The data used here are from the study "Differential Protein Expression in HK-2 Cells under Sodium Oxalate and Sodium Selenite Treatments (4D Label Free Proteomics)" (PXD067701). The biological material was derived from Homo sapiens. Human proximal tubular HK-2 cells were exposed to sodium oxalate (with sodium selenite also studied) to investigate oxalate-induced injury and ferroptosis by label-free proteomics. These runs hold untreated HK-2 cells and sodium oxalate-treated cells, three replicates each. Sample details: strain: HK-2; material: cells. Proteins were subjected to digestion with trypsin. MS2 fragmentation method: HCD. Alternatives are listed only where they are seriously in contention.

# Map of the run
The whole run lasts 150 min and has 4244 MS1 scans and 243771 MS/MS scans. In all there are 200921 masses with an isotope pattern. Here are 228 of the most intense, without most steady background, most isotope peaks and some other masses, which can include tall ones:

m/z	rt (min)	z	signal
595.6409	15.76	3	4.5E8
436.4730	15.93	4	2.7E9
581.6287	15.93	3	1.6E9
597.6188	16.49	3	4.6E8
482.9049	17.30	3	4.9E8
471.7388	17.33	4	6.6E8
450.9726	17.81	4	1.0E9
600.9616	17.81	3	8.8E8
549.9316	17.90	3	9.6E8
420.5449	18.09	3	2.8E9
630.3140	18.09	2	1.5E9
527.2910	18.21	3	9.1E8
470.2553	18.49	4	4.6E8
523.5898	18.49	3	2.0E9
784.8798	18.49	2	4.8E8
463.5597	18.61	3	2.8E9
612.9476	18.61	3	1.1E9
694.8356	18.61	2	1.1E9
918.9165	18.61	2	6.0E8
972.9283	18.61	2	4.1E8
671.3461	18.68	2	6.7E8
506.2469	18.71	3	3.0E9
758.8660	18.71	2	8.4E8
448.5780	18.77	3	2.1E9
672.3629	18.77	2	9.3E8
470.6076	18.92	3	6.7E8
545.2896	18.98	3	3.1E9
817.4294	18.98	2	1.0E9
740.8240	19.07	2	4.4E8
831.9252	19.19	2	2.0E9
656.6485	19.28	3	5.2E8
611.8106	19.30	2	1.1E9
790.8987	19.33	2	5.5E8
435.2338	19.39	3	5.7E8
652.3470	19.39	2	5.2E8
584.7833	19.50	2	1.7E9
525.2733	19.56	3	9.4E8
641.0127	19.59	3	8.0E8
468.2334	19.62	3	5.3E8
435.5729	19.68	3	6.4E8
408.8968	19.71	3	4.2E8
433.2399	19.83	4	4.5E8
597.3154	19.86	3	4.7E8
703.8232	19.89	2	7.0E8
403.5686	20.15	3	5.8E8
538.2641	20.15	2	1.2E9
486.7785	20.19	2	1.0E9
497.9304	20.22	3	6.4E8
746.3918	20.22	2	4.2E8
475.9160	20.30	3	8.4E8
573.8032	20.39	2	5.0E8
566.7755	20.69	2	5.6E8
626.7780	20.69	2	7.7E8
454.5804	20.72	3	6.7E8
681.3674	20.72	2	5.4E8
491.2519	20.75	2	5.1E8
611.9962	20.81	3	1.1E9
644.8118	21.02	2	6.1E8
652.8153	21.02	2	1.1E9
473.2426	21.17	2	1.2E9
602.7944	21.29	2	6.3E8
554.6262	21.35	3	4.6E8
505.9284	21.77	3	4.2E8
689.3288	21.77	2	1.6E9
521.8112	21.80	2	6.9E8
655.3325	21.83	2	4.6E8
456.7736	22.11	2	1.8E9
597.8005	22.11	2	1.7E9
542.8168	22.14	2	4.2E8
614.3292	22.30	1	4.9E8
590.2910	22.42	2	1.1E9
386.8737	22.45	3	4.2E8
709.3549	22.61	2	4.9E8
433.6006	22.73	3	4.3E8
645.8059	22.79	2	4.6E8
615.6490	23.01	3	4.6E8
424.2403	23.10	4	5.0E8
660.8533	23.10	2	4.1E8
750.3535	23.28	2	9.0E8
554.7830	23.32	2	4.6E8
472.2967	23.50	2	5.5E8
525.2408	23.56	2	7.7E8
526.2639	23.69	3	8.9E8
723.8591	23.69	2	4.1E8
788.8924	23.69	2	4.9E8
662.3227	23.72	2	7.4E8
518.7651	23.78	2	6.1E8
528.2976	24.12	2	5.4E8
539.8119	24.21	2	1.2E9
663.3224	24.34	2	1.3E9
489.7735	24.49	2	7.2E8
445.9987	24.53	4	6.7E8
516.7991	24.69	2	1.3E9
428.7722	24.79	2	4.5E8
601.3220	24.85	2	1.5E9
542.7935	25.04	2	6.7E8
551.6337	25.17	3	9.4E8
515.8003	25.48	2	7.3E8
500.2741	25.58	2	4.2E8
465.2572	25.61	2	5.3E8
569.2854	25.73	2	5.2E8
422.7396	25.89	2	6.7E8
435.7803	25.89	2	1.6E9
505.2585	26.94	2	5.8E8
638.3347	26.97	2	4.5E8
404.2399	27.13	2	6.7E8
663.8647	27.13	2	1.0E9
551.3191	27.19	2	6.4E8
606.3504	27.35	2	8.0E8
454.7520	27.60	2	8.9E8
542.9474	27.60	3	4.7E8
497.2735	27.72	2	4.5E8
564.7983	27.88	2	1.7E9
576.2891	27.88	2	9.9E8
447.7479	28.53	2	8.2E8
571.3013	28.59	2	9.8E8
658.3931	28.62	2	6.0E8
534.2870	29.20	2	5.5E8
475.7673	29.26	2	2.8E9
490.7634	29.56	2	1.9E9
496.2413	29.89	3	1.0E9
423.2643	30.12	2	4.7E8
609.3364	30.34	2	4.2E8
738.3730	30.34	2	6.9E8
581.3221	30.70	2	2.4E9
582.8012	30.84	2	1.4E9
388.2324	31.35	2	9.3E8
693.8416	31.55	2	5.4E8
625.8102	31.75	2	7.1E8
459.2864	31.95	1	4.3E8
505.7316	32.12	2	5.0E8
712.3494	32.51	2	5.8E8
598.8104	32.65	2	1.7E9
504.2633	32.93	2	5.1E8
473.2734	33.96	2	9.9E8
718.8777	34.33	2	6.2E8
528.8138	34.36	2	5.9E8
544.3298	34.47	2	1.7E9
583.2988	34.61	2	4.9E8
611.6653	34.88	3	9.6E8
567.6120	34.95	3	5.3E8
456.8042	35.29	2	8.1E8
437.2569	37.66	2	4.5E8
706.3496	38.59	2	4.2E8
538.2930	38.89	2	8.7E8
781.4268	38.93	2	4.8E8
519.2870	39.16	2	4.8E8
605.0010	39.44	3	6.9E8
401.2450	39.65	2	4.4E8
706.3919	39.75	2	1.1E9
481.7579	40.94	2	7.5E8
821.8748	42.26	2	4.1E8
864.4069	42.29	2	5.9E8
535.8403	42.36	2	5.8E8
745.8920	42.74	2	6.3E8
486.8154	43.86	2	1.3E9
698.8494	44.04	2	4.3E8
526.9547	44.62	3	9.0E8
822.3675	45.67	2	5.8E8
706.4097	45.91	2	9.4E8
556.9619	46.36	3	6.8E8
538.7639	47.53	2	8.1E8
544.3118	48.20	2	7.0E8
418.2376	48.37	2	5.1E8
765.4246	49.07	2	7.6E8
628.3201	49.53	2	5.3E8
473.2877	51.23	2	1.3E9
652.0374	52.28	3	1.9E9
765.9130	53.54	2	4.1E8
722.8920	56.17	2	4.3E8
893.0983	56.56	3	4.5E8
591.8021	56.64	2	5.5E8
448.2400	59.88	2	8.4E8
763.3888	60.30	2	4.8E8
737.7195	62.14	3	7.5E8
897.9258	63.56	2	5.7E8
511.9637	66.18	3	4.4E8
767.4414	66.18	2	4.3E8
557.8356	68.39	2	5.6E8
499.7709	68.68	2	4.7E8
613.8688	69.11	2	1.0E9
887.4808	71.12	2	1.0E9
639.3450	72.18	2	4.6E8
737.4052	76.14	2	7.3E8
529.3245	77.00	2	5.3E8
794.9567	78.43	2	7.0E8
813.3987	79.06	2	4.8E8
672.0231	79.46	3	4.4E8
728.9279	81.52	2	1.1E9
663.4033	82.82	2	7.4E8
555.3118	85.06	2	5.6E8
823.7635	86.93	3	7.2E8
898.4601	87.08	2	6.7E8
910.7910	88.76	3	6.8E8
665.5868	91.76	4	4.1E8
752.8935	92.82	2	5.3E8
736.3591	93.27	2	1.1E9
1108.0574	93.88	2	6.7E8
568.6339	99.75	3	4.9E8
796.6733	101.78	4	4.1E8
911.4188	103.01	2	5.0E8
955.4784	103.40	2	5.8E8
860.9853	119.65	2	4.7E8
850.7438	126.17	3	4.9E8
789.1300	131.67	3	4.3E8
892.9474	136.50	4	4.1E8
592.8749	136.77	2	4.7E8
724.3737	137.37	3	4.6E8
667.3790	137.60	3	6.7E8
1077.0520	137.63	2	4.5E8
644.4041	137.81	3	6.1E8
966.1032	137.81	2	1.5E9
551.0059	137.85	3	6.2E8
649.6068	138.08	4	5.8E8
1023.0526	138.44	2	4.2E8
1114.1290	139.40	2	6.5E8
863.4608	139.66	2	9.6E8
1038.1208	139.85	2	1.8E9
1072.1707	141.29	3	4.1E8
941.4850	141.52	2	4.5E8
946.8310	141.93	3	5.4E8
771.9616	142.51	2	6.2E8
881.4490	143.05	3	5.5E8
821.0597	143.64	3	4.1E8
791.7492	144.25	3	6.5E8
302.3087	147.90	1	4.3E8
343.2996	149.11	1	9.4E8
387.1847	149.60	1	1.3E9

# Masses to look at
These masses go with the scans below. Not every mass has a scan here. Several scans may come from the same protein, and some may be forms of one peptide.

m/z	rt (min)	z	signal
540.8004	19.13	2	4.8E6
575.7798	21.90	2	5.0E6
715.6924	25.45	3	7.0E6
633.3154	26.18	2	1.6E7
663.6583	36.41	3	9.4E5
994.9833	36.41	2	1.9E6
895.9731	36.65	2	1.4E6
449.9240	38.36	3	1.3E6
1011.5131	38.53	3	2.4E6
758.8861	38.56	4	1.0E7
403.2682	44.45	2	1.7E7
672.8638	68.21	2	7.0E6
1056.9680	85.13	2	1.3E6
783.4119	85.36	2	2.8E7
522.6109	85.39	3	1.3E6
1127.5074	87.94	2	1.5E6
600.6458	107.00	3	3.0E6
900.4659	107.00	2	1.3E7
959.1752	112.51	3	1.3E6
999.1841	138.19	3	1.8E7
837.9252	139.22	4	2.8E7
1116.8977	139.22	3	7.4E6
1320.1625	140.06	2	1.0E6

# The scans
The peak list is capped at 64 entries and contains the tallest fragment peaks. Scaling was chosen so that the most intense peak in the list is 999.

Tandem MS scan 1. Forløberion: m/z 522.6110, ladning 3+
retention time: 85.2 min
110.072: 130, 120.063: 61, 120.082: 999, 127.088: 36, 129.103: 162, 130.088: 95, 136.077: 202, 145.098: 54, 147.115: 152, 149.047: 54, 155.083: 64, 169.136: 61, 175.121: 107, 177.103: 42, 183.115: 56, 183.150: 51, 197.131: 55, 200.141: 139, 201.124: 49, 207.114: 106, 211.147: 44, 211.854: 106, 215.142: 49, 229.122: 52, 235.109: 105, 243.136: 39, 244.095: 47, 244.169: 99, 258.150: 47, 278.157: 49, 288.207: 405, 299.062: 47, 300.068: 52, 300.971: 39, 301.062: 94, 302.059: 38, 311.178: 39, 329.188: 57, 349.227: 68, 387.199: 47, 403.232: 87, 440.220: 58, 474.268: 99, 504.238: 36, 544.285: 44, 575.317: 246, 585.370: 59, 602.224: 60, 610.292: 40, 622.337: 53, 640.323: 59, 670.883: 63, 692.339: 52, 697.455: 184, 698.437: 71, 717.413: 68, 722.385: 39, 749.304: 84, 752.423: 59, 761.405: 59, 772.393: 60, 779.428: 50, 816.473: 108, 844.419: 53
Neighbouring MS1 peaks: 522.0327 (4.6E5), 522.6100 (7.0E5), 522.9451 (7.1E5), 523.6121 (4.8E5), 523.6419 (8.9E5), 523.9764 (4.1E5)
Match: LPVNESFGFTADLR (0.99)
Protein: Elongation factor 2 (EEF2, P13639)
Peak labels: 120.082 Imm-F; 175.121 y1; 183.150 a2; 211.147 b2; 229.122 y4-NH3²⁺; 288.207 y2; 403.232 y3; 474.268 y4; 575.317 y5; 640.323 b6; 722.385 y6; 761.405 y7-H2O; 844.419 b8

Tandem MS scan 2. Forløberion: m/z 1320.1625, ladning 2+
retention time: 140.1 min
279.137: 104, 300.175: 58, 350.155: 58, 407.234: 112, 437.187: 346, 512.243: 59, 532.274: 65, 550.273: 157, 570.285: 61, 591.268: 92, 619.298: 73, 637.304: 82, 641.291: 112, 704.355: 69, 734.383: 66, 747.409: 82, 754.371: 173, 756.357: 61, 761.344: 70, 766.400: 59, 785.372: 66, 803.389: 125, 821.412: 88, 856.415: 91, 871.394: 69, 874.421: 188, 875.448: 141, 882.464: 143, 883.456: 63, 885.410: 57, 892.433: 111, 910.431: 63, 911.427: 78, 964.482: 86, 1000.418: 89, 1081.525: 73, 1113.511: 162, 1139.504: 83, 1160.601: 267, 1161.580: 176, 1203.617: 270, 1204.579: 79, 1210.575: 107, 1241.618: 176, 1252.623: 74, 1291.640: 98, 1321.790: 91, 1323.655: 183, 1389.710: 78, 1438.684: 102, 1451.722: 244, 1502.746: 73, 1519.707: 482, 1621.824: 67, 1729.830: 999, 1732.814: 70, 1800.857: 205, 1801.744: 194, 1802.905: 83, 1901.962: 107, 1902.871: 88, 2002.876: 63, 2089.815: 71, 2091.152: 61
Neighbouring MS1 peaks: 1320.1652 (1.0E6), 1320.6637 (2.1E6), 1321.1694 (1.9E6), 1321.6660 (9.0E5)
Match: SYWLSTTAPLPMMPVAEDEIKPY (0.99)
Protein: Collagen alpha-2(IV) chain (COL4A2, P08572)
Peak labels: 279.137 y2; 407.234 y3; 437.187 b3; 512.243 internal PVAED; 550.273 b4; 570.285 internal PLPMM; 619.298 b5-H2O; 637.304 b5; 892.433 b8-H2O; 910.431 b8; 964.482 y8; 1160.601 y10; 1291.640 y11; 1901.962 y17

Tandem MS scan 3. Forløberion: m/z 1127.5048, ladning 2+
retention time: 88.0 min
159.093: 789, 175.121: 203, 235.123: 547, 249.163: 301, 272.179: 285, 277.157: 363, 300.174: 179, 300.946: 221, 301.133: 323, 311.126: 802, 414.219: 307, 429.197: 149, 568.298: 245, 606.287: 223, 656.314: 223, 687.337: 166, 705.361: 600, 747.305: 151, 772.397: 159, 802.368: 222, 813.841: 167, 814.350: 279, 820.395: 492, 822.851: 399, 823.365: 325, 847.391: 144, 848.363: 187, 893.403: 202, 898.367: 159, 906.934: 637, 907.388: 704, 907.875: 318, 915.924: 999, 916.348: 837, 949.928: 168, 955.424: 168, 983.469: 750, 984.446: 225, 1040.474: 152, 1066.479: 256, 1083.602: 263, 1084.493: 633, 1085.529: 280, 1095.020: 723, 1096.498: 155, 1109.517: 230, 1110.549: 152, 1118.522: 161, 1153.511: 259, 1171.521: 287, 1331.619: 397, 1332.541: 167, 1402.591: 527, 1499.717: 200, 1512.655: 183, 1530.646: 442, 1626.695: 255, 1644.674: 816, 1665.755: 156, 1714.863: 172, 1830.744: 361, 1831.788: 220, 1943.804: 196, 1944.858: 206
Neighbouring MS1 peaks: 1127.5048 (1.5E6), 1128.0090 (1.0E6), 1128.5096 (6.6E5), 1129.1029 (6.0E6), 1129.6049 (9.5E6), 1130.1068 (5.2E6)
Match: HPEELVDYTSC(cam)AQNWIYE (0.99)
Protein: Nucleoside diphosphate kinase A (NME1, P15531)
Peak labels: 159.093 Imm-W; 235.123 b2; 311.126 y2; 568.298 internal PEELV; 606.287 b5; 687.337 b6-H2O; 705.361 b6; 802.368 b7-H2O; 813.841 b14-H2O²⁺; 814.350 b14-NH3²⁺; 820.395 b7; 822.851 b14²⁺; 907.388 b15-NH3²⁺; 1066.479 b9-H2O; 1084.493 b9; 1153.511 b10-H2O; 1171.521 b10; 1402.591 b12; 1512.655 b13-H2O; 1530.646 b13; 1626.695 b14-H2O; 1644.674 b14; 1830.744 b15

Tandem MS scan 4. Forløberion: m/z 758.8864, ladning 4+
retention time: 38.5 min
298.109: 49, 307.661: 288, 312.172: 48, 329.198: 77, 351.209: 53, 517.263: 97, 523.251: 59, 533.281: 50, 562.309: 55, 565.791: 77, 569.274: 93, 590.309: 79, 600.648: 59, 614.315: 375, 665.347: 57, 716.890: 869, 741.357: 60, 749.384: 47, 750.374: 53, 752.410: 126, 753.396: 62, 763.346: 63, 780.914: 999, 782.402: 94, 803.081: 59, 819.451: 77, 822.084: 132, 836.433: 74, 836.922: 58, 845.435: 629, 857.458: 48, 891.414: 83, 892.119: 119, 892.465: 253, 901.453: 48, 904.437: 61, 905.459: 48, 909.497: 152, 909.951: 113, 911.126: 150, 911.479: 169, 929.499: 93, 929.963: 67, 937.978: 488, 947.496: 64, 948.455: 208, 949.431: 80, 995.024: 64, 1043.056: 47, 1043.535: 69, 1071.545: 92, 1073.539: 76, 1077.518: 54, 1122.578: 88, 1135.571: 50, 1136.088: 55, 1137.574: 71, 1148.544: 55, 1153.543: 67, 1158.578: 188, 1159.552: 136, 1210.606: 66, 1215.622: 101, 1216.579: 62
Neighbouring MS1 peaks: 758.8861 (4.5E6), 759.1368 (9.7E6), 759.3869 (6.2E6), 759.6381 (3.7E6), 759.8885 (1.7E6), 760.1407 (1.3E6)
Match: GDEGPIGHQGPIGQEGAPGRPGSPGLPGMPGR (0.99)
Protein: Collagen alpha-2(IV) chain (COL4A2, P08572)
Peak labels: 307.661 y6²⁺; 312.172 y3-NH3; 329.198 y3; 517.263 y5; 523.251 b11²⁺; 569.274 b6; 590.309 internal PIGHQG; 614.315 y6; 716.890 y15²⁺; 750.374 b24³⁺; 752.410 y16²⁺; 763.346 b8; 780.914 y17²⁺; 803.081 y25³⁺; 822.084 y26³⁺; 836.433 y18-H2O²⁺; 836.922 y18-NH3²⁺; 845.435 y18²⁺; 891.414 b9; 892.119 y28³⁺; 911.126 y29³⁺; 937.978 y20²⁺; 1043.056 y22²⁺; 1071.545 y23²⁺; 1122.578 y12; 1135.571 y24²⁺; 1153.543 b25²⁺; 1158.578 b12

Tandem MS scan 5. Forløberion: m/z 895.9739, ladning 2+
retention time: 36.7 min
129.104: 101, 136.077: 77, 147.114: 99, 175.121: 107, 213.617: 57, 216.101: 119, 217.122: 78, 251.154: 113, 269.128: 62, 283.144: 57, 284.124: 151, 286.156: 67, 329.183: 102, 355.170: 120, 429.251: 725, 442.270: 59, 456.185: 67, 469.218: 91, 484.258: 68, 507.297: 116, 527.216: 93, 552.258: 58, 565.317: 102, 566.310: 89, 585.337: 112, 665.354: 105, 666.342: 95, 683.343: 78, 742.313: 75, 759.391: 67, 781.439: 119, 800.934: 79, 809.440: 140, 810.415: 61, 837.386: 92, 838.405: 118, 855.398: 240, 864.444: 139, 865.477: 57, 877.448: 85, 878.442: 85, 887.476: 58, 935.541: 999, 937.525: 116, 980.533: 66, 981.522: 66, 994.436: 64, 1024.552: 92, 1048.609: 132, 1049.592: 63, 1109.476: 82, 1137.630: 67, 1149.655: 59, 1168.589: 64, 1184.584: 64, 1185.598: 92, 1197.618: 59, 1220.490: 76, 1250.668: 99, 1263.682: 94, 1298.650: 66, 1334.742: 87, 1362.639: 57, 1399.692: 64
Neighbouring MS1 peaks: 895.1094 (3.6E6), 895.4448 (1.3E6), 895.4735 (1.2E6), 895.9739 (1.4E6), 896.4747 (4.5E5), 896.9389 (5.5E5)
Match: GDPGEANTLPGPVGVPGQK isolated at M+1 (0.99)
Protein: Collagen alpha-2(IV) chain (COL4A2, P08572)
Peak labels: 129.104 y1-H2O; 147.114 y1; 216.101 internal NT; 283.144 internal PGQ; 329.183 internal NTL; 429.251 y4; 456.185 b5; 507.297 internal PGPVGV; 527.216 b6; 585.337 y6; 742.313 b8; 800.934 y17-NH3²⁺; 809.440 y17²⁺; 837.386 b9-H2O; 855.398 b9; 935.541 y10; 1048.609 y11; 1149.655 y12; 1263.682 y13; 1334.742 y14

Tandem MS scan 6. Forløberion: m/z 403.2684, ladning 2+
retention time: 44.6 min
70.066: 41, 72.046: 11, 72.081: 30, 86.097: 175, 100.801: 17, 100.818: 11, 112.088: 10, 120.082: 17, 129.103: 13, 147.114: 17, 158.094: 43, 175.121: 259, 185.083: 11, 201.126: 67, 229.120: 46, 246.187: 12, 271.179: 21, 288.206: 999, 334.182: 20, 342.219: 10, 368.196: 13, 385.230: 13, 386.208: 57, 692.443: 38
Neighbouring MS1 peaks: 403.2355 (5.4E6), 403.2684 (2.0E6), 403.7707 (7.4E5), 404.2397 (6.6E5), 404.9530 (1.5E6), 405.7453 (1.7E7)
Match: IGYLLVK (0.40); alternatively anything else (0.60)
Protein: Collagen alpha-2(IV) chain (COL4A2, P08572), if the peptide is right
Peak labels: 72.081 Imm-V; 86.097 Imm-L/I; 129.103 y1-H2O; 147.114 y1; 334.182 b3; 692.443 y6

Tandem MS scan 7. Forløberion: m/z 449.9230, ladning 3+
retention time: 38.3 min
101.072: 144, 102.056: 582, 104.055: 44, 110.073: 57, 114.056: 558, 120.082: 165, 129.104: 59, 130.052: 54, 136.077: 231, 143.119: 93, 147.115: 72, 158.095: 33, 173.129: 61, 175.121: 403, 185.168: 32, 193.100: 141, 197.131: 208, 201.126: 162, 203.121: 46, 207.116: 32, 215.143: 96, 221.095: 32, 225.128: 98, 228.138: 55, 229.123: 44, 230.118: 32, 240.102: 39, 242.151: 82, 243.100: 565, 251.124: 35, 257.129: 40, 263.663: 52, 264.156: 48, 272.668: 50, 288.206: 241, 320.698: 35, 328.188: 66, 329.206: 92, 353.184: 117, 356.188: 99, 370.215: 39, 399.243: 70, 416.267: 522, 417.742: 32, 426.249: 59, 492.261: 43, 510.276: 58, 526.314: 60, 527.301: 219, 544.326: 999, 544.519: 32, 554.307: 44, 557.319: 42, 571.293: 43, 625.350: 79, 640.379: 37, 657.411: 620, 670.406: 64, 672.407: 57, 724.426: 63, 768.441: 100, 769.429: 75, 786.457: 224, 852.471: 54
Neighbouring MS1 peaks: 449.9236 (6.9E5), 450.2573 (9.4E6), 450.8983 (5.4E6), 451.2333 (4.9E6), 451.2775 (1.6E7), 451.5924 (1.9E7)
Match: GLPGEVLGAQPGPR (0.65); alternatively anything else (0.35)
Protein: Collagen alpha-2(IV) chain (COL4A2, P08572), if the peptide is right
Peak labels: 101.072 Imm-Q; 102.056 Imm-E; 143.119 a2; 158.095 y1-NH3; 175.121 y1; 426.249 y4; 554.307 y5; 625.350 y6

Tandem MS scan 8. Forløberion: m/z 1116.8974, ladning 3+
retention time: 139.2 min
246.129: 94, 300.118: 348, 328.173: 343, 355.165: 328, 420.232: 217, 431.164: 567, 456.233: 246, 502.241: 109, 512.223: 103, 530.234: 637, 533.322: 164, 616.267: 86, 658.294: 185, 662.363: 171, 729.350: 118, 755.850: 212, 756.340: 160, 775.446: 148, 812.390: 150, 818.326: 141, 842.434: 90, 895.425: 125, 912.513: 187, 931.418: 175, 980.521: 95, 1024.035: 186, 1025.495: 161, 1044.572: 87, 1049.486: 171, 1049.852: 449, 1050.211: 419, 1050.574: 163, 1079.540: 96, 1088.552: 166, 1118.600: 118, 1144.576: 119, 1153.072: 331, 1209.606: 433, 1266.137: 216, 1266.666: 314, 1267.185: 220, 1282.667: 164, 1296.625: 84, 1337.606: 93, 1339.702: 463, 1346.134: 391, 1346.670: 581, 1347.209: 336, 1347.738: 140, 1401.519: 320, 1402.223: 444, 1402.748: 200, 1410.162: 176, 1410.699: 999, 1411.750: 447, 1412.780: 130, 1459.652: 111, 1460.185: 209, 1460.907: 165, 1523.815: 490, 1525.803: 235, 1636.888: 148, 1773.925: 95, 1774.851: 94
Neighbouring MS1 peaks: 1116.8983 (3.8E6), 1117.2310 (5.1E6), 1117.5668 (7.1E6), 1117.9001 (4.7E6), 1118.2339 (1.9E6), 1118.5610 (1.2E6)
Match: SDPMVQC(cam)IIEESGEHIIAGAGELHLEIC(cam)LK (0.99)
Protein: Elongation factor 2 (EEF2, P13639)
Peak labels: 300.118 b3; 420.232 y3; 431.164 b4; 512.223 b5-H2O; 530.234 b5; 533.322 y4; 658.294 b6; 662.363 y5; 775.446 y6; 818.326 b7; 912.513 y7; 931.418 b8; 980.521 y18²⁺; 1024.035 y19²⁺; 1079.540 y20-H2O²⁺; 1088.552 y20²⁺; 1144.576 y21-NH3²⁺; 1153.072 y21²⁺; 1209.606 y22²⁺; 1266.137 y23²⁺; 1282.667 y11; 1339.702 y12; 1523.815 y14; 1636.888 y15

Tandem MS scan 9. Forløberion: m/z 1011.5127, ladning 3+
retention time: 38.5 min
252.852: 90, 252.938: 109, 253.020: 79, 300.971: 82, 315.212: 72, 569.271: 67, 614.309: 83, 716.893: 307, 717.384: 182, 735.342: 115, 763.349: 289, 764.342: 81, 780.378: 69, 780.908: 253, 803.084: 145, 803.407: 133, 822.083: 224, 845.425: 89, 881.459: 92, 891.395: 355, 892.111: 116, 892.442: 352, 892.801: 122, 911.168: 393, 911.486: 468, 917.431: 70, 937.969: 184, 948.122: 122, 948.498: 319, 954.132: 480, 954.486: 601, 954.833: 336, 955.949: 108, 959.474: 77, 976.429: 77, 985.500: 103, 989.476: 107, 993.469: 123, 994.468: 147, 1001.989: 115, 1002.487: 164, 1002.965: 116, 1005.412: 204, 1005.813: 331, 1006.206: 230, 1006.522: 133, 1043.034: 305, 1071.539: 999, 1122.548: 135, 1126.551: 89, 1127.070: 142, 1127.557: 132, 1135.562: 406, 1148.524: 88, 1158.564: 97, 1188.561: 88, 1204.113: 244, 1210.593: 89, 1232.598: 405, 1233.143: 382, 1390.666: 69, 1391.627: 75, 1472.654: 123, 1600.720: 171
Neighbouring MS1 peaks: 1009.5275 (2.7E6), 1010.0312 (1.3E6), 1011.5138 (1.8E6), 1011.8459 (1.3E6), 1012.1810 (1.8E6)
Same neutral mass as scan 4, in a different charge state and at about the same time. The peaks in common include that scan's b12, y6, y17²⁺, y18²⁺, y20²⁺, y22²⁺, y23²⁺ and y24²⁺.
Match: GDEGPIGHQGPIGQEGAPGRPGSPGLPGMPGR (0.90)
Protein: Collagen alpha-2(IV) chain (COL4A2, P08572)
Peak labels: 614.309 y6; 735.342 a8; 763.349 b8; 780.908 y17²⁺; 845.425 y18²⁺; 881.459 y9; 891.395 b9; 937.969 y20²⁺; 955.949 b20²⁺; 985.500 y21-H2O²⁺; 1005.813 precursor-NH3³⁺; 1043.034 y22²⁺; 1071.539 y23²⁺; 1126.551 y24-H2O²⁺; 1127.070 y24-NH3²⁺; 1135.562 y24²⁺; 1158.564 b12; 1204.113 y25²⁺; 1232.598 y26²⁺; 1472.654 b15; 1600.720 b17

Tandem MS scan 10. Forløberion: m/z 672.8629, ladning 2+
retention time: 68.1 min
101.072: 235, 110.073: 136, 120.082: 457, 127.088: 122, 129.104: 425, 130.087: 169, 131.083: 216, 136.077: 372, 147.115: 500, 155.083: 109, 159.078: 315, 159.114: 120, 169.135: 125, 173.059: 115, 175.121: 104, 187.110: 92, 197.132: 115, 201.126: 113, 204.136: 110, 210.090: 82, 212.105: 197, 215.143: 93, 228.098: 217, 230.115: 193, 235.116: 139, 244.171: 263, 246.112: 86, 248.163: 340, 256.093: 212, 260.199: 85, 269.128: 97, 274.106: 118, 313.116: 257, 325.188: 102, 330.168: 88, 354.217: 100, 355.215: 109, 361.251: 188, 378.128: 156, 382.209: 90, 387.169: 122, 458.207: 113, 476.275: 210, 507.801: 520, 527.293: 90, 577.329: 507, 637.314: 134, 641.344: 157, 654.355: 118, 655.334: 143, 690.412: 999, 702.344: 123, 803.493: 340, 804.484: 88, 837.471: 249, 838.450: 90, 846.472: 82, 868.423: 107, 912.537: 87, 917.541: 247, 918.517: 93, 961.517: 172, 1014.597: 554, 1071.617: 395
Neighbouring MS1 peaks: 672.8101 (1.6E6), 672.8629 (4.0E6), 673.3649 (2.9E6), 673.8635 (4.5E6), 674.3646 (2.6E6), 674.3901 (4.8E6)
Match: DGTGPNILTDITK (0.99)
Protein: Elongation factor 2 (EEF2, P13639)
Peak labels: 127.088 internal GP-CO; 129.104 y1-H2O; 130.087 y1-NH3; 131.083 internal GT-CO; 147.115 y1; 155.083 internal GP; 159.078 internal GT; 173.059 b2; 197.132 internal LT-H2O; 212.105 internal PN; 215.143 internal LT; 246.112 a3; 248.163 y2; 256.093 b3-H2O; 269.128 internal GPN; 274.106 b3; 313.116 b4-H2O; 325.188 internal PNI; 330.168 internal LTD; 361.251 y3; 476.275 y4; 507.801 y9²⁺; 577.329 y5; 654.355 internal PNILTD; 690.412 y6; 803.493 y7; 917.541 y8; 1014.597 y9; 1071.617 y10

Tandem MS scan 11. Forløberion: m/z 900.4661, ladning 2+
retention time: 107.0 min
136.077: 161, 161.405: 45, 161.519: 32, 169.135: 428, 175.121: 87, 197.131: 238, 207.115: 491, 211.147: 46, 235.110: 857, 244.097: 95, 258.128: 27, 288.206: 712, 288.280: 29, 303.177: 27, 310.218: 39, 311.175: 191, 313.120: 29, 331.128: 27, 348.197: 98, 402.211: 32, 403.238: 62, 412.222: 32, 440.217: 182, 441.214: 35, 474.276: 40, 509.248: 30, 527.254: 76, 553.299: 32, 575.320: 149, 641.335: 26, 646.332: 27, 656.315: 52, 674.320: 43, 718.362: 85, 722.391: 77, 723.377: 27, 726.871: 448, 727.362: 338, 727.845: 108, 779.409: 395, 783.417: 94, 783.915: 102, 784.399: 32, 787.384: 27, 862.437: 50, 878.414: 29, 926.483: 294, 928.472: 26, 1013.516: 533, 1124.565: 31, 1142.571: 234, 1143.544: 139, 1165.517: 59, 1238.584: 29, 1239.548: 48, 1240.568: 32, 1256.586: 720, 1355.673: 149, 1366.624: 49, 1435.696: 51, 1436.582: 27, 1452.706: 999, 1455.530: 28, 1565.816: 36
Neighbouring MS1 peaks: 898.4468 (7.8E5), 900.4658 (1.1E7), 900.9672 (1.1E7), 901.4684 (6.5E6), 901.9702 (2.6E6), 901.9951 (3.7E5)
Relative to scan 1, the neutral mass is about 234.11 Da heavier. Shared peaks include that scan's y1, y2, y3, y4, y5 and y6.
Match: AYLPVNESFGFTADLR (0.99)
Protein: Elongation factor 2 (EEF2, P13639)
Peak labels: 136.077 Imm-Y; 169.135 internal PV-CO; 175.121 y1; 197.131 internal PV; 207.115 a2; 211.147 internal LP; 235.110 b2; 244.097 internal NE; 288.206 y2; 310.218 internal LPV; 311.175 internal PVN; 313.120 internal NES-H2O; 331.128 internal NES; 348.197 b3; 403.238 y3; 440.217 internal PVNE; 474.276 y4; 527.254 internal PVNES; 575.320 y5; 641.335 b6-NH3; 674.320 internal PVNESF; 718.362 y13-NH3²⁺; 722.391 y6; 726.871 y13²⁺; 779.409 y7; 783.417 y14²⁺; 783.915 y14²⁺+i; 926.483 y8; 1013.516 y9; 1124.565 y10-H2O; 1142.571 y10; 1238.584 y11-H2O; 1239.548 y11-NH3; 1256.586 y11; 1355.673 y12; 1435.696 y13-NH3; 1452.706 y13; 1565.816 y14

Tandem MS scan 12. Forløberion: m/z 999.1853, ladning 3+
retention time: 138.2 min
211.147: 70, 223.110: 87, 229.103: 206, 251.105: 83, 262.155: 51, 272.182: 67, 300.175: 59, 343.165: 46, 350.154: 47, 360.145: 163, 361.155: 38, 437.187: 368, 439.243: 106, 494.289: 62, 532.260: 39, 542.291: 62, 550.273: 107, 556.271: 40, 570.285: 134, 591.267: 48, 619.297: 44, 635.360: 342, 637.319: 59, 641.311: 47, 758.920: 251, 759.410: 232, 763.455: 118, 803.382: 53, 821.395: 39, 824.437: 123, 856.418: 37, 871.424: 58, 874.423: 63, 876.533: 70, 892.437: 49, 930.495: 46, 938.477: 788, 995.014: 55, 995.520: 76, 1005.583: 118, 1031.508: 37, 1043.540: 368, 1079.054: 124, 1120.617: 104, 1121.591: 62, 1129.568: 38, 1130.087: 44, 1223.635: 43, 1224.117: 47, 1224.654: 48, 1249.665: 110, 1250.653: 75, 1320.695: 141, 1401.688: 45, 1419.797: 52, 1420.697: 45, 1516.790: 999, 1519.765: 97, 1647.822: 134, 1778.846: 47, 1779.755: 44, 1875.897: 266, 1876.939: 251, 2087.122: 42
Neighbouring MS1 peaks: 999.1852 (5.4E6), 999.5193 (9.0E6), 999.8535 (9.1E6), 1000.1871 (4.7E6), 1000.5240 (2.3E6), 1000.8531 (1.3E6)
Against scan 2, the neutral mass is about 356.22 Da heavier. The peaks in common include that scan's b3 and b4. Shifted by that mass: scan 2's y2 to 635.360 (y5 here), y3 to 763.455 (y6 here), y8 to 1320.695 (y11 here).
Match: SYWLSTTAPLPMMPVAEDEIKPYISR (0.99)
Protein: Collagen alpha-2(IV) chain (COL4A2, P08572)
Peak labels: 211.147 internal PL; 223.110 a2; 229.103 internal PM; 251.105 b2; 262.155 y2; 300.175 internal WL; 350.154 internal YW; 360.145 internal PMM; 437.187 b3; 439.243 internal PLPM; 494.289 y8-H2O²⁺; 532.260 b4-H2O; 550.273 b4; 556.271 internal PMMPV; 570.285 internal PLPMM; 619.297 b5-H2O; 635.360 y5; 758.920 y13²⁺; 763.455 y6; 821.395 b7-H2O; 824.437 y14²⁺; 876.533 y7; 892.437 b8-H2O; 938.477 y16²⁺; 995.014 y17²⁺; 995.520 y17²⁺+i; 1005.583 y8; 1043.540 y18²⁺; 1079.054 y19²⁺; 1120.617 y9; 1129.568 y20²⁺; 1223.635 y22²⁺; 1249.665 y10; 1320.695 y11; 1516.790 y13; 1647.822 y14; 1875.897 b17

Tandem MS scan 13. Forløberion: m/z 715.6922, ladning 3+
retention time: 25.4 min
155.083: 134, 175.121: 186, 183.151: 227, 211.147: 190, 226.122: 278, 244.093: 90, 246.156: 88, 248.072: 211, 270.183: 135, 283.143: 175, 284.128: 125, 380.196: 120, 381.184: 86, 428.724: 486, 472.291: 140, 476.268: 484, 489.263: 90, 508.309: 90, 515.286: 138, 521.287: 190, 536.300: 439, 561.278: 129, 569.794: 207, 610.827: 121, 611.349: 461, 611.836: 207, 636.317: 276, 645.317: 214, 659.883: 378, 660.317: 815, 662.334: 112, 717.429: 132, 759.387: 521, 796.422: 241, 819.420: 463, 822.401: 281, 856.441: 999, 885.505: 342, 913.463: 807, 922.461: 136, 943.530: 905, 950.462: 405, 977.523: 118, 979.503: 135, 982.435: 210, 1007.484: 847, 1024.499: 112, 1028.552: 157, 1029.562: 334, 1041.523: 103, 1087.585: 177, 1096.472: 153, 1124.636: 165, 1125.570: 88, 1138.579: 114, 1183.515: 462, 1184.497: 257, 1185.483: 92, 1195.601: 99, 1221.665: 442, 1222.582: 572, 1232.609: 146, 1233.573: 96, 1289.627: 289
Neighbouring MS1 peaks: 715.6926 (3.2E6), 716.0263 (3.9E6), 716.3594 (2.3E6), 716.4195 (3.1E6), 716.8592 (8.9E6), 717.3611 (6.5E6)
Match: RGPPGAPGEMGPQGPPGEPGFR (0.99)
Protein: Collagen alpha-2(IV) chain (COL4A2, P08572)
Peak labels: 155.083 internal GP; 175.121 y1; 226.122 internal PQ; 283.143 internal GPQ; 284.128 internal PGE; 380.196 y7²⁺; 381.184 internal PPGE; 428.724 y8²⁺; 476.268 y4; 508.309 a6; 536.300 b6; 561.278 y11-NH3²⁺; 569.794 y11²⁺; 645.317 b14²⁺; 662.334 y6; 759.387 y7; 819.420 b9; 856.441 y8; 913.463 y9; 922.461 a10; 950.462 b10; 1007.484 b11; 1024.499 y10-NH3; 1041.523 y10; 1138.579 y11; 1195.601 y12; 1232.609 b13; 1289.627 b14

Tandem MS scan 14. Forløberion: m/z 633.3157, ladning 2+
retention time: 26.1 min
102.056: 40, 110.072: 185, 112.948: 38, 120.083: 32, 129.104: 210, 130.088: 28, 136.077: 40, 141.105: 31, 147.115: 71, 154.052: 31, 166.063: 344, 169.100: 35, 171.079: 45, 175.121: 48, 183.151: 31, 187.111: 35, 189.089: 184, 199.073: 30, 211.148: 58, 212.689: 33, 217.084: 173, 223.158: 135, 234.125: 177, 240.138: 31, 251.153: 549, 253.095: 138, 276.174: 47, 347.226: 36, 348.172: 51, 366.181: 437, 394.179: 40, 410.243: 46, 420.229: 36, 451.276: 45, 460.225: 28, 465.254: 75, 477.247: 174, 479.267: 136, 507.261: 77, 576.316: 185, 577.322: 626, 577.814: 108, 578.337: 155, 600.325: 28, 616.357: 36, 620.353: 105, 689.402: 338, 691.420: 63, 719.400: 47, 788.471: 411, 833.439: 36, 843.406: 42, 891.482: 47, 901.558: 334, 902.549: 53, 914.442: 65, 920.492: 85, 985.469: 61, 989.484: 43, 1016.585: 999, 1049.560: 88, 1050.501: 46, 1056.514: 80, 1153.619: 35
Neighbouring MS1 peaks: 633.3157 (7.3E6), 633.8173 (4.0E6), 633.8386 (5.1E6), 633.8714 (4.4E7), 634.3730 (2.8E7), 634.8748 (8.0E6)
Match: SEESNVLC(cam)LSK (0.90)
Protein: Elongation factor 2 (EEF2, P13639)
Peak labels: 102.056 Imm-E; 129.104 y1-H2O; 130.088 y1-NH3; 147.115 y1; 189.089 a2; 199.073 b2-H2O; 217.084 b2; 347.226 y3; 507.261 y4; 620.353 y5; 719.400 y6; 833.439 y7; 920.492 y8

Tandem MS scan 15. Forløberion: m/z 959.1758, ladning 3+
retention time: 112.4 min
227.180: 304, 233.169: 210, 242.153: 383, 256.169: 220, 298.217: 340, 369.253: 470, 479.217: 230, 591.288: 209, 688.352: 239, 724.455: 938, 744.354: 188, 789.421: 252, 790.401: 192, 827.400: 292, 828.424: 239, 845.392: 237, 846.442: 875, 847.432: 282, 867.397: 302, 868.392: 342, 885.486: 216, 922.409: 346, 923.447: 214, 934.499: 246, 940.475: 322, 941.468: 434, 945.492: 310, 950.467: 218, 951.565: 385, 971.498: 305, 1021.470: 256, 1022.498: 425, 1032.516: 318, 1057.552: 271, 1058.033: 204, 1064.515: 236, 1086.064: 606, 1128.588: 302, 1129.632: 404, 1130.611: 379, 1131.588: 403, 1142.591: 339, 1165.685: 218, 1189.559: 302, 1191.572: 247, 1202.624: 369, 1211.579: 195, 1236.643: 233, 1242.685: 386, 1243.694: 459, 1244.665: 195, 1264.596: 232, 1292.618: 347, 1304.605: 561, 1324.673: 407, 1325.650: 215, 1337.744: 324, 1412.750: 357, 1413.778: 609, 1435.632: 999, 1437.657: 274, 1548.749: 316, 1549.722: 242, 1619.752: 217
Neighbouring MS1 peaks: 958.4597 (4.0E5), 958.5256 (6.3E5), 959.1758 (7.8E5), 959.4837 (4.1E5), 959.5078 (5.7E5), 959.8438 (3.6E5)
Match: AGLYGEIGATGDFGDIGDTINLPGRPGLK isolated at M+1 (0.90)
Protein: Collagen alpha-2(IV) chain (COL4A2, P08572)
Peak labels: 242.153 b3; 591.288 b6; 724.455 y7; 885.486 y17²⁺; 934.499 y18-NH3²⁺; 951.565 y9; 971.498 y19²⁺; 1057.552 y21²⁺; 1086.064 y22²⁺; 1142.591 y23²⁺; 1165.685 y11; 1337.744 y13

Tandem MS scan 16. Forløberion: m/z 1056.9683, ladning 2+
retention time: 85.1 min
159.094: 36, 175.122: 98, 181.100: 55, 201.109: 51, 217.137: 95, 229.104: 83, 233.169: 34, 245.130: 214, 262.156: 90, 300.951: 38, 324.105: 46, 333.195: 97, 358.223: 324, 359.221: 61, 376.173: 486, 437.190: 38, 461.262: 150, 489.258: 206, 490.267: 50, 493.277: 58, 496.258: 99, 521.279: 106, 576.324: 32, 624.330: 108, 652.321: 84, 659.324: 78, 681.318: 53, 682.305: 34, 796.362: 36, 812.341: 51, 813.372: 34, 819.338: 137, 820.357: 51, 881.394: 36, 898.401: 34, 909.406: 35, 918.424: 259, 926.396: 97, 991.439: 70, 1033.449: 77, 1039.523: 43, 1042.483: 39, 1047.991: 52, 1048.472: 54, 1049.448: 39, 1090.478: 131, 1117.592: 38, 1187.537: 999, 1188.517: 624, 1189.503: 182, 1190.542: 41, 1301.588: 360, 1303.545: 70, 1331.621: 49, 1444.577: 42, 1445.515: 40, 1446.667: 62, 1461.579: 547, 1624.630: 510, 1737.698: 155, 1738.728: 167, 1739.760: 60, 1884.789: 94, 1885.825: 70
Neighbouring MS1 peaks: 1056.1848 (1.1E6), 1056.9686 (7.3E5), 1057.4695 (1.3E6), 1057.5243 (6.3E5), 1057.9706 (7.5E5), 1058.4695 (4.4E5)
Match: MPFLYC(cam)NPGDVC(cam)YYASR (0.99)
Protein: Collagen alpha-2(IV) chain (COL4A2, P08572)
Peak labels: 175.122 y1; 201.109 a2; 229.104 b2; 245.130 y2-NH3; 262.156 y2; 324.105 internal YC(cam); 333.195 y3; 376.173 b3; 437.190 internal LYC(cam); 461.262 a4; 489.258 b4; 496.258 y4; 521.279 internal PFLY; 624.330 a5; 652.321 b5; 659.324 y5; 681.318 internal PFLYC(cam); 812.341 b6; 819.338 y6; 898.401 a7; 918.424 y7; 926.396 b7; 991.439 y16²⁺; 1033.449 y8; 1090.478 y9; 1187.537 y10; 1301.588 y11; 1444.577 y12-NH3; 1461.579 y12; 1624.630 y13; 1884.789 y15

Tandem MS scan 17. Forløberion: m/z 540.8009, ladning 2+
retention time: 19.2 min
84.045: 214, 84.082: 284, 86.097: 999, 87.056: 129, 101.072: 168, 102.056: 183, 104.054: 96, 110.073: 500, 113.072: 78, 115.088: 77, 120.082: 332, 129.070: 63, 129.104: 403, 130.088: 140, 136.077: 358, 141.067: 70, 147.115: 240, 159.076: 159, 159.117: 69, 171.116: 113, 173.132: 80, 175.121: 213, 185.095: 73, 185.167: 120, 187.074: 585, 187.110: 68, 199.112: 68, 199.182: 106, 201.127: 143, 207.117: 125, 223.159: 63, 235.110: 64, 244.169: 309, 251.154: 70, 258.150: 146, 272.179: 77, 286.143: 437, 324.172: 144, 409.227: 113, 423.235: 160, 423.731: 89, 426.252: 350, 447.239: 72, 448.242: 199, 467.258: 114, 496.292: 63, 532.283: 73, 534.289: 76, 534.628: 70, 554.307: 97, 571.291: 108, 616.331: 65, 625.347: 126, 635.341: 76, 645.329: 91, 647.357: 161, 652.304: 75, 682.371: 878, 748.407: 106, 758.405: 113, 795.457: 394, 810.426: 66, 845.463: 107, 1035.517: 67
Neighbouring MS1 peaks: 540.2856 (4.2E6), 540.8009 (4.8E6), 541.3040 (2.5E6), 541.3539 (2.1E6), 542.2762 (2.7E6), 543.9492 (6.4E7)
Match: GEVLGAQPGPR (0.99)
Protein: Collagen alpha-2(IV) chain (COL4A2, P08572)
Peak labels: 84.045 Imm-E-H2O; 86.097 Imm-L/I; 101.072 Imm-Q; 102.056 Imm-E; 159.076 a2; 175.121 y1; 187.074 b2; 258.150 a3; 272.179 y2; 286.143 b3; 409.227 y4-NH3; 426.252 y4; 532.283 precursor-NH3²⁺; 554.307 y5; 625.347 y6; 682.371 y7; 795.457 y8

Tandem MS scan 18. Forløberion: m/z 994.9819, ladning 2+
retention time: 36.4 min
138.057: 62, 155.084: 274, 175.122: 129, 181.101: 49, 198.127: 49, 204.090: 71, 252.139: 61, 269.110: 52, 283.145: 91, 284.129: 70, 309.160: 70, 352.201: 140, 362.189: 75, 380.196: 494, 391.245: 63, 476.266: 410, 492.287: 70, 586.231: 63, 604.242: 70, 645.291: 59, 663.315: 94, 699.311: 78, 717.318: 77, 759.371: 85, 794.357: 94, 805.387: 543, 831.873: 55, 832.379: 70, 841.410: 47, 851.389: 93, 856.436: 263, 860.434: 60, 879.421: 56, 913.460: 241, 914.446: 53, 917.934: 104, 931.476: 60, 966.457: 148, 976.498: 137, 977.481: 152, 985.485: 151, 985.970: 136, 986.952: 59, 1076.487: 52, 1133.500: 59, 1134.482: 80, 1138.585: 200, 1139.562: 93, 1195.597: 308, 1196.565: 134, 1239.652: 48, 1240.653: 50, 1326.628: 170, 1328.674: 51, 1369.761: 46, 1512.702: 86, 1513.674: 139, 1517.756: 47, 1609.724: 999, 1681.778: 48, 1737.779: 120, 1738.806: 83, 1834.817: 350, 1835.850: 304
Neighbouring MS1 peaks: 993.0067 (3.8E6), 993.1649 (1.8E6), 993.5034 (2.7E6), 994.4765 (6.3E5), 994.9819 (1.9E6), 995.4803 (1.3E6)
Compared with scan 13, the neutral mass is about 156.11 Da lighter. The peaks in common include that scan's y1, y4, y7, y8, y9, y11 and y12. Moved by the same mass: scan 13's b6 to 380.196 (b5 here), b9 to 663.315 (b8 here), b10 to 794.357 (b9 here), b11 to 851.389 (b10 here), b13 to 1076.487 (b12 here).
Match: GPPGAPGEMGPQGPPGEPGFR (0.99)
Protein: Collagen alpha-2(IV) chain (COL4A2, P08572)
Peak labels: 155.084 b2; 175.122 y1; 252.139 b3; 283.145 internal GPQ; 284.129 internal PGE; 309.160 b4; 352.201 a5; 362.189 b5-H2O; 380.196 b5; 476.266 y4; 645.291 b8-H2O; 663.315 b8; 759.371 y7; 794.357 b9; 805.387 y16²⁺; 831.873 y17-H2O²⁺; 832.379 y17-NH3²⁺; 851.389 b10; 856.436 y8; 913.460 y9; 917.934 y19²⁺; 966.457 y20²⁺; 985.970 precursor-H2O²⁺; 1076.487 b12; 1133.500 b13; 1138.585 y11; 1195.597 y12; 1326.628 y13; 1512.702 y15; 1513.674 b17; 1609.724 y16; 1737.779 y18

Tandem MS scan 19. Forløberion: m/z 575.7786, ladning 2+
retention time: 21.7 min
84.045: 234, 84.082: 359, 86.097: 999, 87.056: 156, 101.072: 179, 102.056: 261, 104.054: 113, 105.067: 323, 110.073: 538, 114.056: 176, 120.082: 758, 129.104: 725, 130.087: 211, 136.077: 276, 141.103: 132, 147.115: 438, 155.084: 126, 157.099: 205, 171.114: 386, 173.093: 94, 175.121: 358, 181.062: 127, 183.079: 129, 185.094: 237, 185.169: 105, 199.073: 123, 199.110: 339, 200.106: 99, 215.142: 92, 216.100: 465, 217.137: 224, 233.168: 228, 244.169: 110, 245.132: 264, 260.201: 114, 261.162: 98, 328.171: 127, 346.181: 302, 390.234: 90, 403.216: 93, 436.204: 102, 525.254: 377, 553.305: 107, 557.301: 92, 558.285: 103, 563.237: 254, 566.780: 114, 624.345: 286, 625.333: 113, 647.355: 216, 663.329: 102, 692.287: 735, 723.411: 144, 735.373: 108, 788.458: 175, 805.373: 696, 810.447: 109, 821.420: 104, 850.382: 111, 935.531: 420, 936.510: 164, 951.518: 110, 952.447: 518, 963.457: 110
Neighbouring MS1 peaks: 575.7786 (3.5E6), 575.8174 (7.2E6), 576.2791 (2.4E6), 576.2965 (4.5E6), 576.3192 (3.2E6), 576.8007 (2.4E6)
Match: TPFIEC(cam)NGGR (0.99)
Protein: Collagen alpha-2(IV) chain (COL4A2, P08572)
Peak labels: 84.045 Imm-E-H2O; 86.097 Imm-L/I; 87.056 Imm-N; 102.056 Imm-E; 120.082 Imm-F; 171.114 a2; 175.121 y1; 199.110 b2; 328.171 b3-H2O; 346.181 b3; 525.254 y9²⁺; 563.237 y5; 692.287 y6; 805.373 y7; 952.447 y8

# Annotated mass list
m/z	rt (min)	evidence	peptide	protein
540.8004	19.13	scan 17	GEVLGAQPGPR	COL4A2
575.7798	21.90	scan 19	TPFIEC(cam)NGGR	COL4A2
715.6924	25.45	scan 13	RGPPGAPGEMGPQGPPGEPGFR	COL4A2
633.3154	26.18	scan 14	SEESNVLC(cam)LSK	EEF2
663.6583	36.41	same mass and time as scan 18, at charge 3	GPPGAPGEMGPQGPPGEPGFR	COL4A2
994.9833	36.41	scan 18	GPPGAPGEMGPQGPPGEPGFR	COL4A2
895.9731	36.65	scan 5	GDPGEANTLPGPVGVPGQK isolated at M+1	COL4A2
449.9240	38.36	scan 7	GLPGEVLGAQPGPR (uncertain)	COL4A2, if the peptide is right
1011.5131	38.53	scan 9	GDEGPIGHQGPIGQEGAPGRPGSPGLPGMPGR	COL4A2
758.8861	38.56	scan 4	GDEGPIGHQGPIGQEGAPGRPGSPGLPGMPGR	COL4A2
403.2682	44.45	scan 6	IGYLLVK (only a guess)	COL4A2, if the peptide is right
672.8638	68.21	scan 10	DGTGPNILTDITK	EEF2
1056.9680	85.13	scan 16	MPFLYC(cam)NPGDVC(cam)YYASR	COL4A2
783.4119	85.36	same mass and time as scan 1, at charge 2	LPVNESFGFTADLR	EEF2
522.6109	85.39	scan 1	LPVNESFGFTADLR	EEF2
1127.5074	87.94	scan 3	HPEELVDYTSC(cam)AQNWIYE	NME1
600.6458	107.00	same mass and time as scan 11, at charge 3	AYLPVNESFGFTADLR	EEF2
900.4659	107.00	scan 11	AYLPVNESFGFTADLR	EEF2
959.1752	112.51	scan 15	AGLYGEIGATGDFGDIGDTINLPGRPGLK isolated at M+1	COL4A2
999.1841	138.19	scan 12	SYWLSTTAPLPMMPVAEDEIKPYISR	COL4A2
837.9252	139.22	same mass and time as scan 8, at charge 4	SDPMVQC(cam)IIEESGEHIIAGAGELHLEIC(cam)LK	EEF2
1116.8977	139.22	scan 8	SDPMVQC(cam)IIEESGEHIIAGAGELHLEIC(cam)LK	EEF2
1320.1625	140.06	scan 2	SYWLSTTAPLPMMPVAEDEIKPY	COL4A2

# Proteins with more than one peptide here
- Scans 1, 8, 10, 11 and 14: 5 peptides of Elongation factor 2 (EEF2, P13639). These scans cover residues 530-559, 584-594, 655-667 and 786-801 of its 858 residues.
- Scans 2, 4, 5, 9, 12, 13, 15, 16, 17, 18 and 19: 10 peptides of Collagen alpha-2(IV) chain (COL4A2, P08572). These scans cover residues 774-784, 1078-1106, 1229-1247, 1410-1431, 1453-1484, 1544-1560, 1564-1589 and 1653-1662 of its 1712 residues. Scans 6 and 7 may belong here too.